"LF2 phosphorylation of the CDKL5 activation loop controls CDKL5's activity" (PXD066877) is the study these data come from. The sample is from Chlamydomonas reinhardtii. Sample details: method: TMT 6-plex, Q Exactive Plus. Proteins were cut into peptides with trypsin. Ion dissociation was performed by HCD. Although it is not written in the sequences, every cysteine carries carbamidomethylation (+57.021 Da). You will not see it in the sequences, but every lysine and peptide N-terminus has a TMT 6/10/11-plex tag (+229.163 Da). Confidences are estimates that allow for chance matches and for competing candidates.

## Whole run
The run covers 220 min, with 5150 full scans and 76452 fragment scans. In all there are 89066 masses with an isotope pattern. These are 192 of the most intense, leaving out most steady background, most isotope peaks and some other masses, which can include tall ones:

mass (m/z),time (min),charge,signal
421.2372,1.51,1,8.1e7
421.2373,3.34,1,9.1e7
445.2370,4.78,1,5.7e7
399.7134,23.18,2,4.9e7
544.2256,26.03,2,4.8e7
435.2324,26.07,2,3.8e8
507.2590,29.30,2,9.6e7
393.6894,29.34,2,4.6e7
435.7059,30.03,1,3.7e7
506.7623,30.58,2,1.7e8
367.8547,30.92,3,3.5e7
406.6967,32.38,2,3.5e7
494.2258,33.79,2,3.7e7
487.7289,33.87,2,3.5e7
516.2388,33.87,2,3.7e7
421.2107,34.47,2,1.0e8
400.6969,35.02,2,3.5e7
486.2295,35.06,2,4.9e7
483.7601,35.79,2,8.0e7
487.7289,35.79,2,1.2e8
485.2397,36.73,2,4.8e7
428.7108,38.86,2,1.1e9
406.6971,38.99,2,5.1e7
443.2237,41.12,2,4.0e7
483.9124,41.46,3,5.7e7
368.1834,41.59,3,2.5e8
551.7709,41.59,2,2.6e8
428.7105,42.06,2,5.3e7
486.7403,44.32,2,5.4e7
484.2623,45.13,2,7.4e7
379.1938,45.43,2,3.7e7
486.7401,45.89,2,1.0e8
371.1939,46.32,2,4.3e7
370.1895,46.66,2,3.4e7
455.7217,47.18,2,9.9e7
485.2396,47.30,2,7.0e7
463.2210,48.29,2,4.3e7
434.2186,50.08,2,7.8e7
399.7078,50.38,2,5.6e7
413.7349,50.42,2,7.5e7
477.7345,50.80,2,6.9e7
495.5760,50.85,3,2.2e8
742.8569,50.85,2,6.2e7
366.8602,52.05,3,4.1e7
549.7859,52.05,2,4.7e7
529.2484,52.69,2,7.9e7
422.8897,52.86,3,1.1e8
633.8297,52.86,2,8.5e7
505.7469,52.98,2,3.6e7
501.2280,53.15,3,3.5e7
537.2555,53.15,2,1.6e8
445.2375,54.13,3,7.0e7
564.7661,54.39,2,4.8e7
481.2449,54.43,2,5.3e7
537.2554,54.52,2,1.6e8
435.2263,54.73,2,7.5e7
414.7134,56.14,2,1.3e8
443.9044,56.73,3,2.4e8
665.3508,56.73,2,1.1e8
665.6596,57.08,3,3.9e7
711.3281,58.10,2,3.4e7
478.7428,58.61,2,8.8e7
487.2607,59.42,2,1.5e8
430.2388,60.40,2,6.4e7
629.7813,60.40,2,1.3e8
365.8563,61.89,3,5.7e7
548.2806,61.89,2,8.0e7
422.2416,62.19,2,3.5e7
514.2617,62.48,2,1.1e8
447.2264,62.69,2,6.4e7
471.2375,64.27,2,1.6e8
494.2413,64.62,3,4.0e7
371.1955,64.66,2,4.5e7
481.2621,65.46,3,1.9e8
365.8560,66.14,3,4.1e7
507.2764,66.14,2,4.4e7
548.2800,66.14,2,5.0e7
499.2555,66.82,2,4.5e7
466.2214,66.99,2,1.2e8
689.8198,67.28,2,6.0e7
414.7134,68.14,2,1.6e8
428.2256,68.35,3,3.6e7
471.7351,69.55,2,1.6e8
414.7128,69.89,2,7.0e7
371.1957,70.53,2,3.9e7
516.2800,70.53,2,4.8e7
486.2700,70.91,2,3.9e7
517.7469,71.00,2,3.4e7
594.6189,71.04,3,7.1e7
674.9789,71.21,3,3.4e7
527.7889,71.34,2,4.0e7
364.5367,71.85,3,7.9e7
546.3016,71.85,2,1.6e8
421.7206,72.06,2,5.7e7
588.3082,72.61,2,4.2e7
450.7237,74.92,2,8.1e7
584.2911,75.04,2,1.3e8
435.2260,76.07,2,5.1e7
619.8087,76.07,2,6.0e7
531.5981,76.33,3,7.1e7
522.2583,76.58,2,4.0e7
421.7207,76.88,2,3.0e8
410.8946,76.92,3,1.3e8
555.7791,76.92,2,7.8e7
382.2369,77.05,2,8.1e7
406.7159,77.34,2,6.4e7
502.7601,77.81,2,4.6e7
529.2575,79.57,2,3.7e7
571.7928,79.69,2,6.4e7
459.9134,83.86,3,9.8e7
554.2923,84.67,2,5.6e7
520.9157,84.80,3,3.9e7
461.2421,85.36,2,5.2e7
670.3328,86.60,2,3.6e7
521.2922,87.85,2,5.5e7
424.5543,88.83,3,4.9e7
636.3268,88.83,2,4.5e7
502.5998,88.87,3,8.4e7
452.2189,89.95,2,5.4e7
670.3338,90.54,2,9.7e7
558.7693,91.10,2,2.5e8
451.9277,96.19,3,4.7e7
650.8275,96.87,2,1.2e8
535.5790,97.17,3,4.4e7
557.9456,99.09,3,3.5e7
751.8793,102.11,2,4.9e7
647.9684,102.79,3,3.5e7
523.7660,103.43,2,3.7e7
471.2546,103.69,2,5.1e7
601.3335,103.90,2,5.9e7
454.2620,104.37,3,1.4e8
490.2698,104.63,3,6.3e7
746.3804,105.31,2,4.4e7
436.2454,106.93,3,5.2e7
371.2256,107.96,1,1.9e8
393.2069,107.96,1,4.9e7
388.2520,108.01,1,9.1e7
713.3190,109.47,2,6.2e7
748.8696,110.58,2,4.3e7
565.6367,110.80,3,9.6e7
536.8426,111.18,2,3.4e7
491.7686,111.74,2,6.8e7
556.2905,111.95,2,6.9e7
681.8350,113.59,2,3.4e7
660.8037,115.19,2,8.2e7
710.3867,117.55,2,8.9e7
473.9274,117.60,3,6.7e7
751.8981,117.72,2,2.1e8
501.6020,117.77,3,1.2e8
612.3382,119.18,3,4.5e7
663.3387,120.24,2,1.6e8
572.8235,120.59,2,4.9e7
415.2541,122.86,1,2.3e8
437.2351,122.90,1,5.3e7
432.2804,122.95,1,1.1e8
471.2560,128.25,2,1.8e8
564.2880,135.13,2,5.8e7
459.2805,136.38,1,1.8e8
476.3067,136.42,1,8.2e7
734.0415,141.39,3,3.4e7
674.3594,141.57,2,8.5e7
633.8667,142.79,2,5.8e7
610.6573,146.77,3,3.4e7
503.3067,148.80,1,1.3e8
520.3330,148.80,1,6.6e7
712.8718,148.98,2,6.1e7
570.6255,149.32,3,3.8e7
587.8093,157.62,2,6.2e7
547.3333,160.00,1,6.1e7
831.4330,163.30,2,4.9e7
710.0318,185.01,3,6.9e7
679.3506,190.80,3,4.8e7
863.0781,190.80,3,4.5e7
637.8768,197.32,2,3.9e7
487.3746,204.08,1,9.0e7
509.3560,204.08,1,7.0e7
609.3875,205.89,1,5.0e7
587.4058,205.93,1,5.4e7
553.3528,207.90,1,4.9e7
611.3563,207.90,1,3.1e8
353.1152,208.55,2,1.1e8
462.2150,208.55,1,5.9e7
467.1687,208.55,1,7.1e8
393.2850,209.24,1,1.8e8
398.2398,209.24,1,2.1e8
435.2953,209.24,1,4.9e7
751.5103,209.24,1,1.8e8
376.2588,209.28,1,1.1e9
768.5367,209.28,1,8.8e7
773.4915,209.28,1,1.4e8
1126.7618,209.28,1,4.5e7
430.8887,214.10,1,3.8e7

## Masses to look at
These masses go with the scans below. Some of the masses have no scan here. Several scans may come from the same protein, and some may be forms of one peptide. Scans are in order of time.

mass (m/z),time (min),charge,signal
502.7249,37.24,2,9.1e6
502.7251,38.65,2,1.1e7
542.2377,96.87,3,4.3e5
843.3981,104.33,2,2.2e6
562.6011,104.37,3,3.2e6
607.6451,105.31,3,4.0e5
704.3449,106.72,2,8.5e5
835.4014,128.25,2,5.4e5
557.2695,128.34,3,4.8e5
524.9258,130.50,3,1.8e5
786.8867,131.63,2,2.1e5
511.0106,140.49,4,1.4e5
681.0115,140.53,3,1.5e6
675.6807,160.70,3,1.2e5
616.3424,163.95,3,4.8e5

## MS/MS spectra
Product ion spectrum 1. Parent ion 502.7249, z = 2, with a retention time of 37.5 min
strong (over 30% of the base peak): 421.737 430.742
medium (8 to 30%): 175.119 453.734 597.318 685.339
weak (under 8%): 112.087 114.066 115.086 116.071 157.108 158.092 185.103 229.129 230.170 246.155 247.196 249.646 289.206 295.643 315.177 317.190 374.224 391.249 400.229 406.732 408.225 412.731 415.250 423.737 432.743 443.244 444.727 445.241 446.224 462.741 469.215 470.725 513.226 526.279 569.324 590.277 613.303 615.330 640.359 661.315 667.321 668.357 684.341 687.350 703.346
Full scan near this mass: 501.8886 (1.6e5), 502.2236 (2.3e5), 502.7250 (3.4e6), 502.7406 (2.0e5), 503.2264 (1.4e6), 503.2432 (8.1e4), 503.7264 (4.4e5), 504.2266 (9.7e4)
Candidate sequences:
  SGS(ph)M(ox)AAR [leaning, 75%]
  S(ph)GSM(ox)AAR [doubtful, 25%]
Source protein: Uncharacterized protein (CHLRE_01g029800v5, A0A2K3E6P4)
Fragment matches for the leading candidate:
- immonium R-NH3, 112.09
- y1-H2O, 157.11
- y1-NH3, 158.09
- y1, 175.12
- y2-NH3, 229.13
- whole tag, 230.17
- y2, 246.16
- a1, 289.21
- y6-H3PO4^2, 295.64
- y3, 317.19
- b2, 374.22
- y4-CH4SO, 400.23
- b3-H3PO4, 443.24
- prec-H3PO4^2, 453.73
- prec-CH4SO^2, 470.73
- a3, 513.23
- b4-H3PO4, 590.28
- b5-H3PO4, 661.32

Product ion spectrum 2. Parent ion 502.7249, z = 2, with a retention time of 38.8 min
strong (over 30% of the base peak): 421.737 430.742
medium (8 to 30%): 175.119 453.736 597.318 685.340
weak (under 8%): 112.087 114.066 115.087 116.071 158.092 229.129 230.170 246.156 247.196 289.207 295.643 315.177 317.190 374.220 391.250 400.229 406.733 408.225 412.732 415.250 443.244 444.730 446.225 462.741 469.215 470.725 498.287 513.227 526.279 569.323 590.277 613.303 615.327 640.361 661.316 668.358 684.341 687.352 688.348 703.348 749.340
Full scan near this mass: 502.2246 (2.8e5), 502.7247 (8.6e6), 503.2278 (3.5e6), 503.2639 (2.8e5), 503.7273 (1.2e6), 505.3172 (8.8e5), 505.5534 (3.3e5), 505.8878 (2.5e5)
Candidate sequences:
  SGS(ph)M(ox)AAR [tentative, 50%]
  S(ph)GSM(ox)AAR [tentative, 50%]
Source protein: Uncharacterized protein (CHLRE_01g029800v5, A0A2K3E6P4)
Fragment matches for the leading candidate:
- immonium R-NH3, 112.09
- y1-NH3, 158.09
- y1, 175.12
- y2-NH3, 229.13
- whole tag, 230.17
- y2, 246.16
- a1, 289.21
- y6-H3PO4^2, 295.64
- y3, 317.19
- b2, 374.22
- y4-CH4SO, 400.23
- b3-H3PO4, 443.24
- prec-H3PO4^2, 453.74
- prec-CH4SO^2, 470.73
- a3, 513.23
- b4-H3PO4, 590.28
- b5-H3PO4, 661.32

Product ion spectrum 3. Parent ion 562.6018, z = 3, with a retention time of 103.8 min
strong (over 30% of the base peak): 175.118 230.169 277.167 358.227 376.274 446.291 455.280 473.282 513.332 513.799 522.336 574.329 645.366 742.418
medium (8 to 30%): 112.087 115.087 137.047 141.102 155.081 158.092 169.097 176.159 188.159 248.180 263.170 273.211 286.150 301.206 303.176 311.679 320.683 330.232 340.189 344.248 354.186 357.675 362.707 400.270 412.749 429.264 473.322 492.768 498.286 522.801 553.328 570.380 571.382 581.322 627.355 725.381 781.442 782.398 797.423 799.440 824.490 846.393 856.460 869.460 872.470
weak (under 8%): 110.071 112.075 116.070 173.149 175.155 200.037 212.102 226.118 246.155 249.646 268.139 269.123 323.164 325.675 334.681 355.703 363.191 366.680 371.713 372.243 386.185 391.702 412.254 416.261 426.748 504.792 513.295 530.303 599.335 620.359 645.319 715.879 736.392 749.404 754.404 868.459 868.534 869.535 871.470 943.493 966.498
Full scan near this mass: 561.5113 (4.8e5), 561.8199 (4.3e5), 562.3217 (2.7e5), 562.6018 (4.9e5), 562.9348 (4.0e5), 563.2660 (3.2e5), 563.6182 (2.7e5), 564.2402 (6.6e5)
Candidate sequences:
  QAS(ph)M(ox)SGGPATGLQR [confident, 99%]
Source protein: Uncharacterized protein (CHLRE_01g029800v5, A0A2K3E6P4)
Fragment matches:
- immonium R-NH3, 112.09
- y1-NH3, 158.09
- y1, 175.12
- int. GGP, 212.10
- int. GPA, 226.12
- whole tag, 230.17
- y2-NH3, 286.15
- y2, 303.18
- a1, 330.23
- b1, 358.23
- y7-H2O^2, 362.71
- y7^2, 371.71
- y3, 416.26
- b2, 429.26
- y4, 473.28
- b3-H3PO4, 498.29
- y5, 574.33
- y6-H2O, 627.36
- b4-H3PO4, 645.32
- y6, 645.37
- y7, 742.42
- y8, 799.44
- b7-H3PO4, 846.39
- y9, 856.46
- y10, 943.49

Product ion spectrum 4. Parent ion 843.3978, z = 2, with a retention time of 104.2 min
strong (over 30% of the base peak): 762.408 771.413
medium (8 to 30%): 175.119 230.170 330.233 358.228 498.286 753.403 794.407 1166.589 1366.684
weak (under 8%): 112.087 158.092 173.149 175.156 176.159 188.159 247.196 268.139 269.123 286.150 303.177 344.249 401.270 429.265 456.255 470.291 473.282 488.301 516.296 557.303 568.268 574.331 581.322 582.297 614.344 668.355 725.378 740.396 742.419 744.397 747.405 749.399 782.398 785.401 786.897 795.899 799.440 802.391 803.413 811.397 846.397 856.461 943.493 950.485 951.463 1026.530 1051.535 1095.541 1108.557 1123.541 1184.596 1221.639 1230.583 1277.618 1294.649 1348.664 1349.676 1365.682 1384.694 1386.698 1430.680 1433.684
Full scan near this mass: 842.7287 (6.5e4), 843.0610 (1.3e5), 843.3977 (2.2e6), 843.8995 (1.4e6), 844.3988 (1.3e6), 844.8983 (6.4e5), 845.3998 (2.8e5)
The same neutral mass as scan 3, at another charge and at about the same time. Shared peaks include scan 3's y1, y2, y4, y5, y7, y8, y9 and y10.
Candidate sequences:
  QAS(ph)M(ox)SGGPATGLQR [leaning, 80%]
  QASM(ox)S(ph)GGPATGLQR [doubtful, 15%]
Source protein: Uncharacterized protein (CHLRE_01g029800v5, A0A2K3E6P4)
Fragment matches for the leading candidate:
- immonium R-NH3, 112.09
- y1-NH3, 158.09
- y1, 175.12
- whole tag, 230.17
- y2-NH3, 286.15
- y2, 303.18
- a1, 330.23
- b1, 358.23
- a2, 401.27
- b2, 429.27
- y4-NH3, 456.26
- y4, 473.28
- b3-H3PO4, 498.29
- y5-NH3, 557.30
- a3, 568.27
- y5, 574.33
- y7, 742.42
- prec-H3PO4^2, 794.41
- y8, 799.44
- prec-CH4SO^2, 811.40
- b7-H3PO4, 846.40
- y9, 856.46
- y10, 943.49
- y11-CH4SO, 1026.53
- y13-H3PO4, 1230.58

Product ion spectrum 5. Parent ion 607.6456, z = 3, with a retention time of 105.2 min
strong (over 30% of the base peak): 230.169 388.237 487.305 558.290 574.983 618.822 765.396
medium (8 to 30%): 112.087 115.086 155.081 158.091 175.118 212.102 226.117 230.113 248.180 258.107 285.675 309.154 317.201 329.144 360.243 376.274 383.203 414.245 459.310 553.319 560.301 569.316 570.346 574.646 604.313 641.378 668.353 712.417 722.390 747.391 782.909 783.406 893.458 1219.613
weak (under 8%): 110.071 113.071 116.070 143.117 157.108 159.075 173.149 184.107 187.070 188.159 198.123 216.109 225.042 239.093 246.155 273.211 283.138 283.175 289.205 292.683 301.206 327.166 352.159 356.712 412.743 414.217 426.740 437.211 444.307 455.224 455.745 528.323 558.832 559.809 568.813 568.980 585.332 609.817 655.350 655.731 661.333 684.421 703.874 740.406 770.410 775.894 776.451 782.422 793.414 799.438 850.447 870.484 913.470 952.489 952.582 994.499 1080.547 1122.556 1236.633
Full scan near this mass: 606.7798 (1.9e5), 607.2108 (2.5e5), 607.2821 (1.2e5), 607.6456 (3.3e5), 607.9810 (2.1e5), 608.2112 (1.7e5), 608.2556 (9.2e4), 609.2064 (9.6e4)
Candidate sequences:
  SAVPGATGAPDRAVS(ph)R [confident, 99%]
Source protein: Uncharacterized protein (CHLRE_01g029800v5, A0A2K3E6P4)
Fragment matches:
- immonium R-NH3, 112.09
- int. PG, 155.08
- y1-H2O, 157.11
- y1-NH3, 158.09
- int. TG, 159.08
- y1, 175.12
- int. GAT-H2O, 212.10
- int. PGA, 226.12
- int. GAT, 230.11
- whole tag, 230.17
- y5-H3PO4^2, 285.68
- a1, 289.21
- b1, 317.20
- int. PGAT, 327.17
- a2, 360.24
- b2, 388.24
- y4-H3PO4, 414.25
- int. PGATGA, 455.22
- y9-H3PO4^2, 455.75
- a3, 459.31
- b3, 487.31
- y5-H3PO4, 570.35
- prec-H3PO4^3, 574.98
- y13-H3PO4^2, 618.82
- b5, 641.38
- b12^2, 655.35
- y14-H3PO4^2, 668.35
- a6, 684.42
- y15-H3PO4^2, 703.87
- b6, 712.42
- b14^2, 740.41
- y7-H3PO4, 782.42
- b8, 870.48
- y13-H3PO4, 1236.63

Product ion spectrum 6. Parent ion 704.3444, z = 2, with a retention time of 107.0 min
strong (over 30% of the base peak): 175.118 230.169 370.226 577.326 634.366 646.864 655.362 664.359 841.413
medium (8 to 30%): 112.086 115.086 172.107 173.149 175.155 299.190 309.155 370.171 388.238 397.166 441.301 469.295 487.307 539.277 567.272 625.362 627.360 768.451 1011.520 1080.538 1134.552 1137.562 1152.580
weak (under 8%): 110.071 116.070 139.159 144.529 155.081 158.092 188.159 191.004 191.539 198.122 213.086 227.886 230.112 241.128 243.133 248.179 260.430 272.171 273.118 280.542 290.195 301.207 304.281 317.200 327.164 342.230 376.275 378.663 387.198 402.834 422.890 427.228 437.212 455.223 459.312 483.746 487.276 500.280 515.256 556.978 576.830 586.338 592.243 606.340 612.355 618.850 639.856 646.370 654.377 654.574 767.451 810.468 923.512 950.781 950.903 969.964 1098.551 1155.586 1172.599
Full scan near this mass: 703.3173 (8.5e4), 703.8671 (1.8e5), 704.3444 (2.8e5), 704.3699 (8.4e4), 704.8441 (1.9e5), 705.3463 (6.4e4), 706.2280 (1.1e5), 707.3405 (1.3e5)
Candidate sequences:
  S(ph)AVPGATGAPDR [confident, 99%]
Source protein: Uncharacterized protein (CHLRE_01g029800v5, A0A2K3E6P4)
Fragment matches:
- immonium R-NH3, 112.09
- y1-NH3, 158.09
- y1, 175.12
- int. GAT, 230.11
- whole tag, 230.17
- y2-NH3, 273.12
- int. PGAT, 327.16
- y3-NH3, 370.17
- b2-H3PO4, 370.23
- y3, 387.20
- b1, 397.17
- int. PGATGA, 455.22
- b3-H3PO4, 469.30
- y5, 515.26
- a3, 539.28
- b3, 567.27
- y9, 841.41
- b9-H3PO4, 923.51
- y11, 1011.52

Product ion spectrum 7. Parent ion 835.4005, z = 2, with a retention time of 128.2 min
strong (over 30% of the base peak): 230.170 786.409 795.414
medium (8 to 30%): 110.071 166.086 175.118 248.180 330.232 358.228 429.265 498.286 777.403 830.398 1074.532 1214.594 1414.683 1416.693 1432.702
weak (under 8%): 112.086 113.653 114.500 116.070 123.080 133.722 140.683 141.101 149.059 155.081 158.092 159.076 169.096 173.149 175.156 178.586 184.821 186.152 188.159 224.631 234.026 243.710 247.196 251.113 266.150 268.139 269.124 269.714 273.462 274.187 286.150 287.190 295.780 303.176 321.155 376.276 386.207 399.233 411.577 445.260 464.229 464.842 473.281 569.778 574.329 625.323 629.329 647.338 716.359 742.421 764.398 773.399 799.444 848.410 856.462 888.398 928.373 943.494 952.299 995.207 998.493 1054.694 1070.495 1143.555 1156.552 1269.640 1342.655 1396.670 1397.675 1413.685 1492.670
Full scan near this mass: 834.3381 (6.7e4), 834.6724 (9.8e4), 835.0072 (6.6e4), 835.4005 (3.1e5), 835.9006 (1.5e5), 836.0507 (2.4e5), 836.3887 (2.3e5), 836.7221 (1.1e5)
Relative to scan 3, this peptide measures about 16.00 Da lighter. Shared peaks include scan 3's y1, y2, y4, y5, y7, y8, y9 and y10.
Candidate sequences:
  QAS(ph)MSGGPATGLQR [confident, 99%]
Source protein: Uncharacterized protein (CHLRE_01g029800v5, A0A2K3E6P4)
Fragment matches:
- immonium R-NH3, 112.09
- int. PA-CO, 141.10
- int. GP, 155.08
- y1-NH3, 158.09
- int. TG, 159.08
- int. PA, 169.10
- y1, 175.12
- whole tag, 230.17
- y2-NH3, 286.15
- y2, 303.18
- a1, 330.23
- b1, 358.23
- y3-NH3, 399.23
- b2, 429.27
- y4, 473.28
- b3-H3PO4, 498.29
- y5, 574.33
- b4-H3PO4, 629.33
- b5-H3PO4, 716.36
- y7, 742.42
- prec-H3PO4^2, 786.41
- y8, 799.44
- b7-H3PO4, 830.40
- y9, 856.46
- b7, 928.37
- y10, 943.49
- b9-H3PO4, 998.49
- y11, 1074.53
- y12-H3PO4, 1143.56
- b11-H3PO4, 1156.55
- y13-H3PO4, 1214.59
- b12-H3PO4, 1269.64

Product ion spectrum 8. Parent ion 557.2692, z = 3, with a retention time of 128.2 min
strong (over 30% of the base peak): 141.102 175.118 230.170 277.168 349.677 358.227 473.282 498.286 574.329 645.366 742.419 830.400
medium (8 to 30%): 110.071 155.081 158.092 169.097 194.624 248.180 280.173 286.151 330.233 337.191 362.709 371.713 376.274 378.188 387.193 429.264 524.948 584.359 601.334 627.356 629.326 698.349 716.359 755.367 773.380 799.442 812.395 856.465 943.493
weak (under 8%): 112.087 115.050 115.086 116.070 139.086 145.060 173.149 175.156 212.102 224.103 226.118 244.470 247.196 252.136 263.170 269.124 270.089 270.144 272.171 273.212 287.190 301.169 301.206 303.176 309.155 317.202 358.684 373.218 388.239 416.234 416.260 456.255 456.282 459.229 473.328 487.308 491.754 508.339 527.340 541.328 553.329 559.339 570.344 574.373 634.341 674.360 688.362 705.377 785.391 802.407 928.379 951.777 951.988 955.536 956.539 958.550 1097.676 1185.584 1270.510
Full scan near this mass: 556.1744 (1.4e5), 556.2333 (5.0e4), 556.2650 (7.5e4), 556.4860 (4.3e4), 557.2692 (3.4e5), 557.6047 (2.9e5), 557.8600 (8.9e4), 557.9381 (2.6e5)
The same neutral mass as scan 7, in a different charge state and at about the same time. Recurring here: scan 7's y1, y2, y4, y5, y7, y8, y9 and y10.
Candidate sequences:
  QAS(ph)MSGGPATGLQR [confident, 99%]
Source protein: Uncharacterized protein (CHLRE_01g029800v5, A0A2K3E6P4)
Fragment matches:
- immonium R-NH3, 112.09
- int. GG, 115.05
- int. PA-CO, 141.10
- int. SG, 145.06
- int. GP, 155.08
- y1-NH3, 158.09
- int. PA, 169.10
- y1, 175.12
- int. GGP, 212.10
- int. GPA, 226.12
- whole tag, 230.17
- int. PAT, 270.14
- y2-NH3, 286.15
- y2, 303.18
- a1, 330.23
- b1, 358.23
- y7-H2O^2, 362.71
- y7^2, 371.71
- y3, 416.26
- b2, 429.26
- y4-NH3, 456.26
- y4, 473.28
- b3-H3PO4, 498.29
- y5, 574.33
- y6-H2O, 627.36
- b4-H3PO4, 629.33
- y6, 645.37
- b5-H3PO4, 716.36
- y7, 742.42
- b6-H3PO4, 773.38
- y8, 799.44
- b7-H3PO4, 830.40
- y9, 856.47
- b7, 928.38
- y10, 943.49

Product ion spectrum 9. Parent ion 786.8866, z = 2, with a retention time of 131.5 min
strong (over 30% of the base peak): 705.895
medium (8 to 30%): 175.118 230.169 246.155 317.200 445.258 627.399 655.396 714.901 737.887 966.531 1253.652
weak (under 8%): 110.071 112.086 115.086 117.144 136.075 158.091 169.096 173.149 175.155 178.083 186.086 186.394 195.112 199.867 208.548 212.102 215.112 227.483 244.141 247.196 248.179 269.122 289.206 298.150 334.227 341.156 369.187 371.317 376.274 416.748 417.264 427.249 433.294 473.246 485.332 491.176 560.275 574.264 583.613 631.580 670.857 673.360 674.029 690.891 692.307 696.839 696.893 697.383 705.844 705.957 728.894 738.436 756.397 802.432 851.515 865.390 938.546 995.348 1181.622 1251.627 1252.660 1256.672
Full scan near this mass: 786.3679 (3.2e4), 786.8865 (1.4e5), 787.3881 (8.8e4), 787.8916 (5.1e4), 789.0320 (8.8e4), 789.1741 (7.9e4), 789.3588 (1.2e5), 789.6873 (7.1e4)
Candidate sequences:
  SQPIM(ox)LSS(ph)ASAR [leaning, 70%]
  SQPIM(ox)LS(ph)SASAR [doubtful, 20%]
  SQPIM(ox)LSSAS(ph)AR [doubtful, 5%]
Source protein: Uncharacterized protein (CHLRE_01g029800v5, A0A2K3E6P4)
Fragment matches for the leading candidate:
- immonium R-NH3, 112.09
- y1-NH3, 158.09
- y1, 175.12
- whole tag, 230.17
- y2, 246.16
- a1, 289.21
- b1, 317.20
- a2, 417.26
- b2-H2O, 427.25
- b2, 445.26
- y5-H3PO4, 473.25
- y6-H3PO4, 560.28
- a4, 627.40
- b4, 655.40
- y7-H3PO4, 673.36
- prec-H3PO4^2, 737.89
- b5-CH4SO, 738.44
- b5, 802.43
- b6-CH4SO, 851.52
- b7-CH4SO, 938.55

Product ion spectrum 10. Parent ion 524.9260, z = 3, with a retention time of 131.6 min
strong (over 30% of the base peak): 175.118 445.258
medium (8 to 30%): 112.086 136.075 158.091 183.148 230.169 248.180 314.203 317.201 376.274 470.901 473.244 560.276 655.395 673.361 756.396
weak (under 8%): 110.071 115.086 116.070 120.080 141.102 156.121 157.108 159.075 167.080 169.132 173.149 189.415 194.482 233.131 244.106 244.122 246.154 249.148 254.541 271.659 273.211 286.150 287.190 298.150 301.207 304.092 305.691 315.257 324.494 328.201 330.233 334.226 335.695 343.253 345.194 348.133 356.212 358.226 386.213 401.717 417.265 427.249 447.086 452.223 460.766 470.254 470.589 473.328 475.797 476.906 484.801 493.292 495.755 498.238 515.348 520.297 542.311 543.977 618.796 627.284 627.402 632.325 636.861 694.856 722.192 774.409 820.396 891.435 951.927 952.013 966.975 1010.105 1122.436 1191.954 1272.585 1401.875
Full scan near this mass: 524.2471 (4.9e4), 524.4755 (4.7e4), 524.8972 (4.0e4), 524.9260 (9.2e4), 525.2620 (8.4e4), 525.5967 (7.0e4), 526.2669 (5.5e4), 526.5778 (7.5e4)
Candidate sequences:
  SQPIM(ox)LSSAS(ph)AR [tentative, 50%]
  SQPIM(ox)LSS(ph)ASAR [tentative, 50%]
Source protein: Uncharacterized protein (CHLRE_01g029800v5, A0A2K3E6P4)
Fragment matches for the leading candidate:
- immonium R-NH3, 112.09
- y1-H2O, 157.11
- y1-NH3, 158.09
- int. SA, 159.08
- y1, 175.12
- whole tag, 230.17
- y2, 246.15
- b1, 317.20
- y4-H3PO4, 386.21
- a2, 417.27
- b2-H2O, 427.25
- b2, 445.26
- y5-H3PO4, 473.24
- b3, 542.31
- y6-H3PO4, 560.28
- a4, 627.40
- b4, 655.40
- y7-H3PO4, 673.36
- y8-H3PO4, 820.40

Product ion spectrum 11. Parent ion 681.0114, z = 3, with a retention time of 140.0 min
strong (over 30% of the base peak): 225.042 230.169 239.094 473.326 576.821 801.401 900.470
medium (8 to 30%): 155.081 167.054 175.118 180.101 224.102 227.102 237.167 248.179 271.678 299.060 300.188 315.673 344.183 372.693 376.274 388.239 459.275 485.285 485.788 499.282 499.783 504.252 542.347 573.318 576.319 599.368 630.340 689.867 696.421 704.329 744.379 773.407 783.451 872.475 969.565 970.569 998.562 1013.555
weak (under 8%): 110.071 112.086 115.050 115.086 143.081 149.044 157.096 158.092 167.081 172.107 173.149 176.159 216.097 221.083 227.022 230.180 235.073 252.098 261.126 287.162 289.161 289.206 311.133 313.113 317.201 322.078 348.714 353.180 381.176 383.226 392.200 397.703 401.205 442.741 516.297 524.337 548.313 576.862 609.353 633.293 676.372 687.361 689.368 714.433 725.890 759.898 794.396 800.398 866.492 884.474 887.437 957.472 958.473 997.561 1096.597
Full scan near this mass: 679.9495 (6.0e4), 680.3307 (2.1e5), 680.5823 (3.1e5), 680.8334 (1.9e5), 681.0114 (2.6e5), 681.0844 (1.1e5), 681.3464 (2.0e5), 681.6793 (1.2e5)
Candidate sequences:
  SAAGGGGGGVLM(ox)SPGS(ph)PK [confident, 99%]
Source protein: Uncharacterized protein (CHLRE_01g029800v5, A0A2K3E6P4)
Fragment matches:
- int. GG, 115.05
- int. AA-CO, 115.09
- int. AA, 143.08
- int. PG, 155.08
- int. GV, 157.10
- whole tag, 230.17
- int. M(ox)S, 235.07
- y2^2, 237.17
- int. LM(ox), 261.13
- y3-H3PO4^2, 271.68
- a1, 289.21
- y4-H3PO4^2, 300.19
- b1, 317.20
- int. PGS(ph), 322.08
- y5-H3PO4^2, 348.71
- y1, 376.27
- b2, 388.24
- y5^2, 397.70
- b3, 459.28
- y2, 473.33
- b4, 516.30
- y3-H3PO4, 542.35
- b5, 573.32
- y4-H3PO4, 599.37
- b6, 630.34
- b7, 687.36
- y5-H3PO4, 696.42
- b8, 744.38
- a9, 773.41
- y6-H3PO4, 783.45
- y5, 794.40
- b9, 801.40
- a10, 872.48
- b10, 900.47
- b11, 1013.56
- b12-CH4SO, 1096.60

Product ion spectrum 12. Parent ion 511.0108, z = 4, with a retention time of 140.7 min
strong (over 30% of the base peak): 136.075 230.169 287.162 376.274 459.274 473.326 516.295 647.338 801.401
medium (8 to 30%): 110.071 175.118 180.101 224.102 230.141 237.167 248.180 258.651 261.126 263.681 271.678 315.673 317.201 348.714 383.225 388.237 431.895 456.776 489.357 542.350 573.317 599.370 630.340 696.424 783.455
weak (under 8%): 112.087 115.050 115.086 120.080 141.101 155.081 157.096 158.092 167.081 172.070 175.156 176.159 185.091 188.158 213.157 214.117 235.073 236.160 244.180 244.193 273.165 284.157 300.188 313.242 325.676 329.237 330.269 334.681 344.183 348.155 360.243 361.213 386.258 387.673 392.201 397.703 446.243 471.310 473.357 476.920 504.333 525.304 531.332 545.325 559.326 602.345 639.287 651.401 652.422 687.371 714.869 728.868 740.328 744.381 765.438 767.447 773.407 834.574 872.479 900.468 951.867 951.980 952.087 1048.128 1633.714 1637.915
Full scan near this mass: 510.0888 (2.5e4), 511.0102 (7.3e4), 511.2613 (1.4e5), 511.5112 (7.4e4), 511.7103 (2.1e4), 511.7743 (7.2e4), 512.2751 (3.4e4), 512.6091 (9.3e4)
Same neutral mass as scan 11, in a different charge state. The peaks in common include scan 11's b6, b8, b9, b10, y1, y2, y2^2 and y5^2.
Candidate sequences:
  SAAGGGGGGVLM(ox)SPGS(ph)PK [confident, 99%]
Source protein: Uncharacterized protein (CHLRE_01g029800v5, A0A2K3E6P4)
Fragment matches:
- int. GG, 115.05
- int. PG, 155.08
- int. GV, 157.10
- int. SP-H2O, 167.08
- int. GGG, 172.07
- int. SP, 185.09
- int. VL, 213.16
- int. GGV, 214.12
- whole tag, 230.17
- int. M(ox)S, 235.07
- y2^2, 237.17
- int. LM(ox), 261.13
- y3-H3PO4^2, 271.68
- y4-H3PO4^2, 300.19
- b1, 317.20
- int. LM(ox)S, 348.16
- y5-H3PO4^2, 348.71
- a2, 360.24
- y1, 376.27
- b2, 388.24
- y5^2, 397.70
- b3, 459.27
- y2, 473.33
- b4, 516.30
- y3-H3PO4, 542.35
- a5, 545.33
- b5, 573.32
- y4-H3PO4, 599.37
- a6, 602.35
- b6, 630.34
- y5-H3PO4, 696.42
- b8, 744.38
- a9, 773.41
- y6-H3PO4, 783.46
- b9, 801.40
- a10, 872.48
- b10, 900.47

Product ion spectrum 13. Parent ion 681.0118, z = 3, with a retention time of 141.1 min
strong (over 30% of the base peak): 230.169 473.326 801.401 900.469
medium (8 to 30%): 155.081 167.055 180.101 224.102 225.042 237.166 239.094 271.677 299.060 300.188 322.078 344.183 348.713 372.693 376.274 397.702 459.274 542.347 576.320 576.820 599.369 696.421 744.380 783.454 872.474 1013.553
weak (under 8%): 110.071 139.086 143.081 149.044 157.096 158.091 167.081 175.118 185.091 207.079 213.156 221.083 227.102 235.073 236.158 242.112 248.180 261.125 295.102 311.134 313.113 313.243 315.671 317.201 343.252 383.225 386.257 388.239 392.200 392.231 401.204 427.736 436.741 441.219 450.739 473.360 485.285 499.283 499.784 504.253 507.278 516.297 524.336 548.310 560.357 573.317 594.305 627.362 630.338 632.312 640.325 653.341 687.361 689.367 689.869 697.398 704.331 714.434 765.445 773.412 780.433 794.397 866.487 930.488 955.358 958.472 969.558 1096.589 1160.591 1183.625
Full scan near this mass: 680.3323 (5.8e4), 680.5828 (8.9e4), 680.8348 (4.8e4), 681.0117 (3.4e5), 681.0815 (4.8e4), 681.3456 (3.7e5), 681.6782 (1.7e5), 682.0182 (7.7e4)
The same neutral mass as scan 12, in a different charge state and at about the same time. Shared peaks include that scan's b6, b8, b9, b10, y1, y2, y2^2 and y5^2.
Candidate sequences:
  SAAGGGGGGVLM(ox)SPGS(ph)PK [confident, 99%]
Source protein: Uncharacterized protein (CHLRE_01g029800v5, A0A2K3E6P4)
Fragment matches:
- int. AA, 143.08
- int. PG, 155.08
- int. GV, 157.10
- int. SP-H2O, 167.08
- int. SP, 185.09
- int. M(ox)S-CO, 207.08
- int. SPG-H2O, 224.10
- whole tag, 230.17
- int. M(ox)S, 235.07
- y2^2, 237.17
- int. SPG, 242.11
- int. LM(ox), 261.13
- y3-H3PO4^2, 271.68
- y4-H3PO4^2, 300.19
- b1, 317.20
- int. PGS(ph), 322.08
- y5-H3PO4^2, 348.71
- y1, 376.27
- b2, 388.24
- y6-H3PO4^2, 392.23
- y5^2, 397.70
- y6^2, 441.22
- b3, 459.27
- y2, 473.33
- b4, 516.30
- y3-H3PO4, 542.35
- b5, 573.32
- y4-H3PO4, 599.37
- b6, 630.34
- y3, 640.33
- b7, 687.36
- y5-H3PO4, 696.42
- b8, 744.38
- a9, 773.41
- y6-H3PO4, 783.45
- y5, 794.40
- b9, 801.40
- a10, 872.47
- b10, 900.47
- y7-H3PO4, 930.49
- b11, 1013.55
- b12-CH4SO, 1096.59
- b12, 1160.59
- b13-CH4SO, 1183.63

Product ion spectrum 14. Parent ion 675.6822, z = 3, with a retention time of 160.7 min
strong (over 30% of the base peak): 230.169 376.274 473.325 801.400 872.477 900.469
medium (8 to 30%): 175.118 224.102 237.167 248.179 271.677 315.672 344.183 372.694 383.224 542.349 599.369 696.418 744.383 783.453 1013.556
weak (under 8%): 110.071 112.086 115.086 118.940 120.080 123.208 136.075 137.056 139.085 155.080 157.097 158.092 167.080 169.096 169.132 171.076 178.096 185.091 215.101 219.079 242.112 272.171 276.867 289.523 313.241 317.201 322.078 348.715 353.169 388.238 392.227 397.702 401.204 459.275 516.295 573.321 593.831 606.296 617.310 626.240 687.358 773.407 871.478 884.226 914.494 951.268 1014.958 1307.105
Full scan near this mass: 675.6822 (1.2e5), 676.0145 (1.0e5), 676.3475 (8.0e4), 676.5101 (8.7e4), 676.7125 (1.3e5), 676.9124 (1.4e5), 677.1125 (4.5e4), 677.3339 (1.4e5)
Against scan 11, the neutral mass is about 15.99 Da lighter. Shared peaks include scan 11's b8, b9, b10, b11, y1, y2, y2^2 and y5^2.
Candidate sequences:
  SAAGGGGGGVLMSPGS(ph)PK [confident, 99%]
Source protein: Uncharacterized protein (CHLRE_01g029800v5, A0A2K3E6P4)
Fragment matches:
- int. PG, 155.08
- int. GV, 157.10
- int. SP-H2O, 167.08
- int. SP, 185.09
- int. MS, 219.08
- int. SPG-H2O, 224.10
- whole tag, 230.17
- y2^2, 237.17
- int. SPG, 242.11
- y3-H3PO4^2, 271.68
- b1, 317.20
- int. PGS(ph), 322.08
- y5-H3PO4^2, 348.72
- y1, 376.27
- b2, 388.24
- y6-H3PO4^2, 392.23
- y5^2, 397.70
- b3, 459.28
- y2, 473.33
- b4, 516.30
- y3-H3PO4, 542.35
- b5, 573.32
- y4-H3PO4, 599.37
- b7, 687.36
- y5-H3PO4, 696.42
- b8, 744.38
- a9, 773.41
- y6-H3PO4, 783.45
- b9, 801.40
- a10, 872.48
- b10, 900.47
- y7-H3PO4, 914.49
- b11, 1013.56

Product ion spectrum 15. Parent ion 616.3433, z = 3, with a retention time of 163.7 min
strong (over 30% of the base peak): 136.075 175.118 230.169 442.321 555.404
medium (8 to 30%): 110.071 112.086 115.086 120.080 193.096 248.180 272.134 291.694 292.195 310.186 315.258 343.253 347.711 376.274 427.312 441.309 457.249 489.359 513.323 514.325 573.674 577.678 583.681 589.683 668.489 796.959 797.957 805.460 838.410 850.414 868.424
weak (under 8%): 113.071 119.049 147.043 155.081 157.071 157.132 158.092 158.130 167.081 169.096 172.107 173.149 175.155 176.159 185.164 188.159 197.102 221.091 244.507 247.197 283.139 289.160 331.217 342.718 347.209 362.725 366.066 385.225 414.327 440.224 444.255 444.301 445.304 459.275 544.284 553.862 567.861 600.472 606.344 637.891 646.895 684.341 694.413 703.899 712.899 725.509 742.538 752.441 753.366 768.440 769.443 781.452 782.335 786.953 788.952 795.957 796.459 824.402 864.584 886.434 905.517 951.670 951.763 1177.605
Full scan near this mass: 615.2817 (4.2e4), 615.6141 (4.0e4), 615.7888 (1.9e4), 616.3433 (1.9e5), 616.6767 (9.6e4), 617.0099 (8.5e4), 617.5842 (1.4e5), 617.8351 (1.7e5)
Candidate sequences:
  IVILGRPSS(ph)ASPANR [fairly confident, 85%]
  IVILGRPS(ph)SASPANR [doubtful, 10%]
Source protein: Uncharacterized protein (CHLRE_01g029800v5, A0A2K3E6P4)
Fragment matches for the leading candidate:
- immonium R-NH3, 112.09
- y1-NH3, 158.09
- y1, 175.12
- whole tag, 230.17
- y2-NH3, 272.13
- int. PAN, 283.14
- y2, 289.16
- a1, 315.26
- b1, 343.25
- a2, 414.33
- y4-NH3, 440.22
- b6^2, 441.31
- b2, 442.32
- y4, 457.25
- y5, 544.28
- b3, 555.40
- b9-H3PO4^2, 567.86
- prec-H3PO4^3, 583.68
- b11-H3PO4^2, 646.90
- b4, 668.49
- y7-H3PO4, 684.34
- y14-H3PO4^2, 703.90
- b5, 725.51
- b6-NH3, 864.58
- y9-H3PO4, 868.42

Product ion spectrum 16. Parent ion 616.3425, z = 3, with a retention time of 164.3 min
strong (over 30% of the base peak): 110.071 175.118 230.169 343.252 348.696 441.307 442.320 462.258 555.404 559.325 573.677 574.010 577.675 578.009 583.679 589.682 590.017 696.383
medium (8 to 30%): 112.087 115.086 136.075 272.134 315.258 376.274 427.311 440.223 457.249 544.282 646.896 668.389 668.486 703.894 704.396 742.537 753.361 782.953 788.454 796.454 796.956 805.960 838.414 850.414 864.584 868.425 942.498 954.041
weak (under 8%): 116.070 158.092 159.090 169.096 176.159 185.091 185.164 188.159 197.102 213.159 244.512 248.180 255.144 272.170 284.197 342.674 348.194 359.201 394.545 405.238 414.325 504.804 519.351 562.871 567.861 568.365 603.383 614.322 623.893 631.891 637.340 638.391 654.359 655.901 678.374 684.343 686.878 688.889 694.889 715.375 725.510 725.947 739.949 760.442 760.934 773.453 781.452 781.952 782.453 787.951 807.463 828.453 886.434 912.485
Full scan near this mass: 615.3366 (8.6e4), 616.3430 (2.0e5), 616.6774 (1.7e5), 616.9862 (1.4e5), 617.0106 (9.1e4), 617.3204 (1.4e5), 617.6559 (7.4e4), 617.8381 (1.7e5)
Same precursor as scan 15. Recurring here: that scan's b2, b3, b4, b5, b6^2, y1, y4 and y5.
Candidate sequences:
  IVILGRPSS(ph)ASPANR [leaning, 80%]
  IVILGRPS(ph)SASPANR [doubtful, 15%]
Source protein: Uncharacterized protein (CHLRE_01g029800v5, A0A2K3E6P4)
Fragment matches for the leading candidate:
- immonium R-NH3, 112.09
- y1-NH3, 158.09
- y1, 175.12
- whole tag, 230.17
- y2-NH3, 272.13
- int. ILG, 284.20
- a1, 315.26
- y7-H3PO4^2, 342.67
- b1, 343.25
- a2, 414.33
- y4-NH3, 440.22
- b6^2, 441.31
- b2, 442.32
- y4, 457.25
- y5, 544.28
- b3, 555.40
- b9-H3PO4^2, 567.86
- b9-H3PO4^2 13C, 568.37
- prec-H3PO4^3, 583.68
- b10-H3PO4^2, 603.38
- b11-H3PO4^2, 646.90
- y13-H3PO4^2, 654.36
- b4, 668.49
- y7-H3PO4, 684.34
- b11-H2O^2, 686.88
- y14-H3PO4^2, 703.89
- y14-H3PO4^2 13C, 704.40
- b5, 725.51
- b6-NH3, 864.58
- y9-H3PO4, 868.43

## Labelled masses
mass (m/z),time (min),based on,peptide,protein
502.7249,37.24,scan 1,SGS(ph)M(ox)AAR (site uncertain),Uncharacterized protein (A0A2K3E6P4)
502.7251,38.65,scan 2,SGS(ph)M(ox)AAR (site uncertain),Uncharacterized protein (A0A2K3E6P4)
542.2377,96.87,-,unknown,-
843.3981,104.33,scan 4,QAS(ph)M(ox)SGGPATGLQR (site uncertain),Uncharacterized protein (A0A2K3E6P4)
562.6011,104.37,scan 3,QAS(ph)M(ox)SGGPATGLQR,Uncharacterized protein (A0A2K3E6P4)
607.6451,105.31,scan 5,SAVPGATGAPDRAVS(ph)R,Uncharacterized protein (A0A2K3E6P4)
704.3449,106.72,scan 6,S(ph)AVPGATGAPDR,Uncharacterized protein (A0A2K3E6P4)
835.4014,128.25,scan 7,QAS(ph)MSGGPATGLQR,Uncharacterized protein (A0A2K3E6P4)
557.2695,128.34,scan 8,QAS(ph)MSGGPATGLQR,Uncharacterized protein (A0A2K3E6P4)
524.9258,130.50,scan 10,SQPIM(ox)LSSAS(ph)AR (site uncertain),Uncharacterized protein (A0A2K3E6P4)
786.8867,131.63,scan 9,SQPIM(ox)LSS(ph)ASAR (site uncertain),Uncharacterized protein (A0A2K3E6P4)
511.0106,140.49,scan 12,SAAGGGGGGVLM(ox)SPGS(ph)PK,Uncharacterized protein (A0A2K3E6P4)
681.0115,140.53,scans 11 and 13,SAAGGGGGGVLM(ox)SPGS(ph)PK,Uncharacterized protein (A0A2K3E6P4)
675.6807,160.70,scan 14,SAAGGGGGGVLMSPGS(ph)PK,Uncharacterized protein (A0A2K3E6P4)
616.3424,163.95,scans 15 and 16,IVILGRPSS(ph)ASPANR (site uncertain),Uncharacterized protein (A0A2K3E6P4)

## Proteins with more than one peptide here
- Scans 1, 2, 3, 4, 5, 6, 7, 8, 9, 10, 11, 12, 13, 14, 15 and 16: 7 peptides of Uncharacterized protein (CHLRE_01g029800v5, A0A2K3E6P4). These scans cover residues 8-22, 108-119, 208-225 and 266-302 of its 963 residues.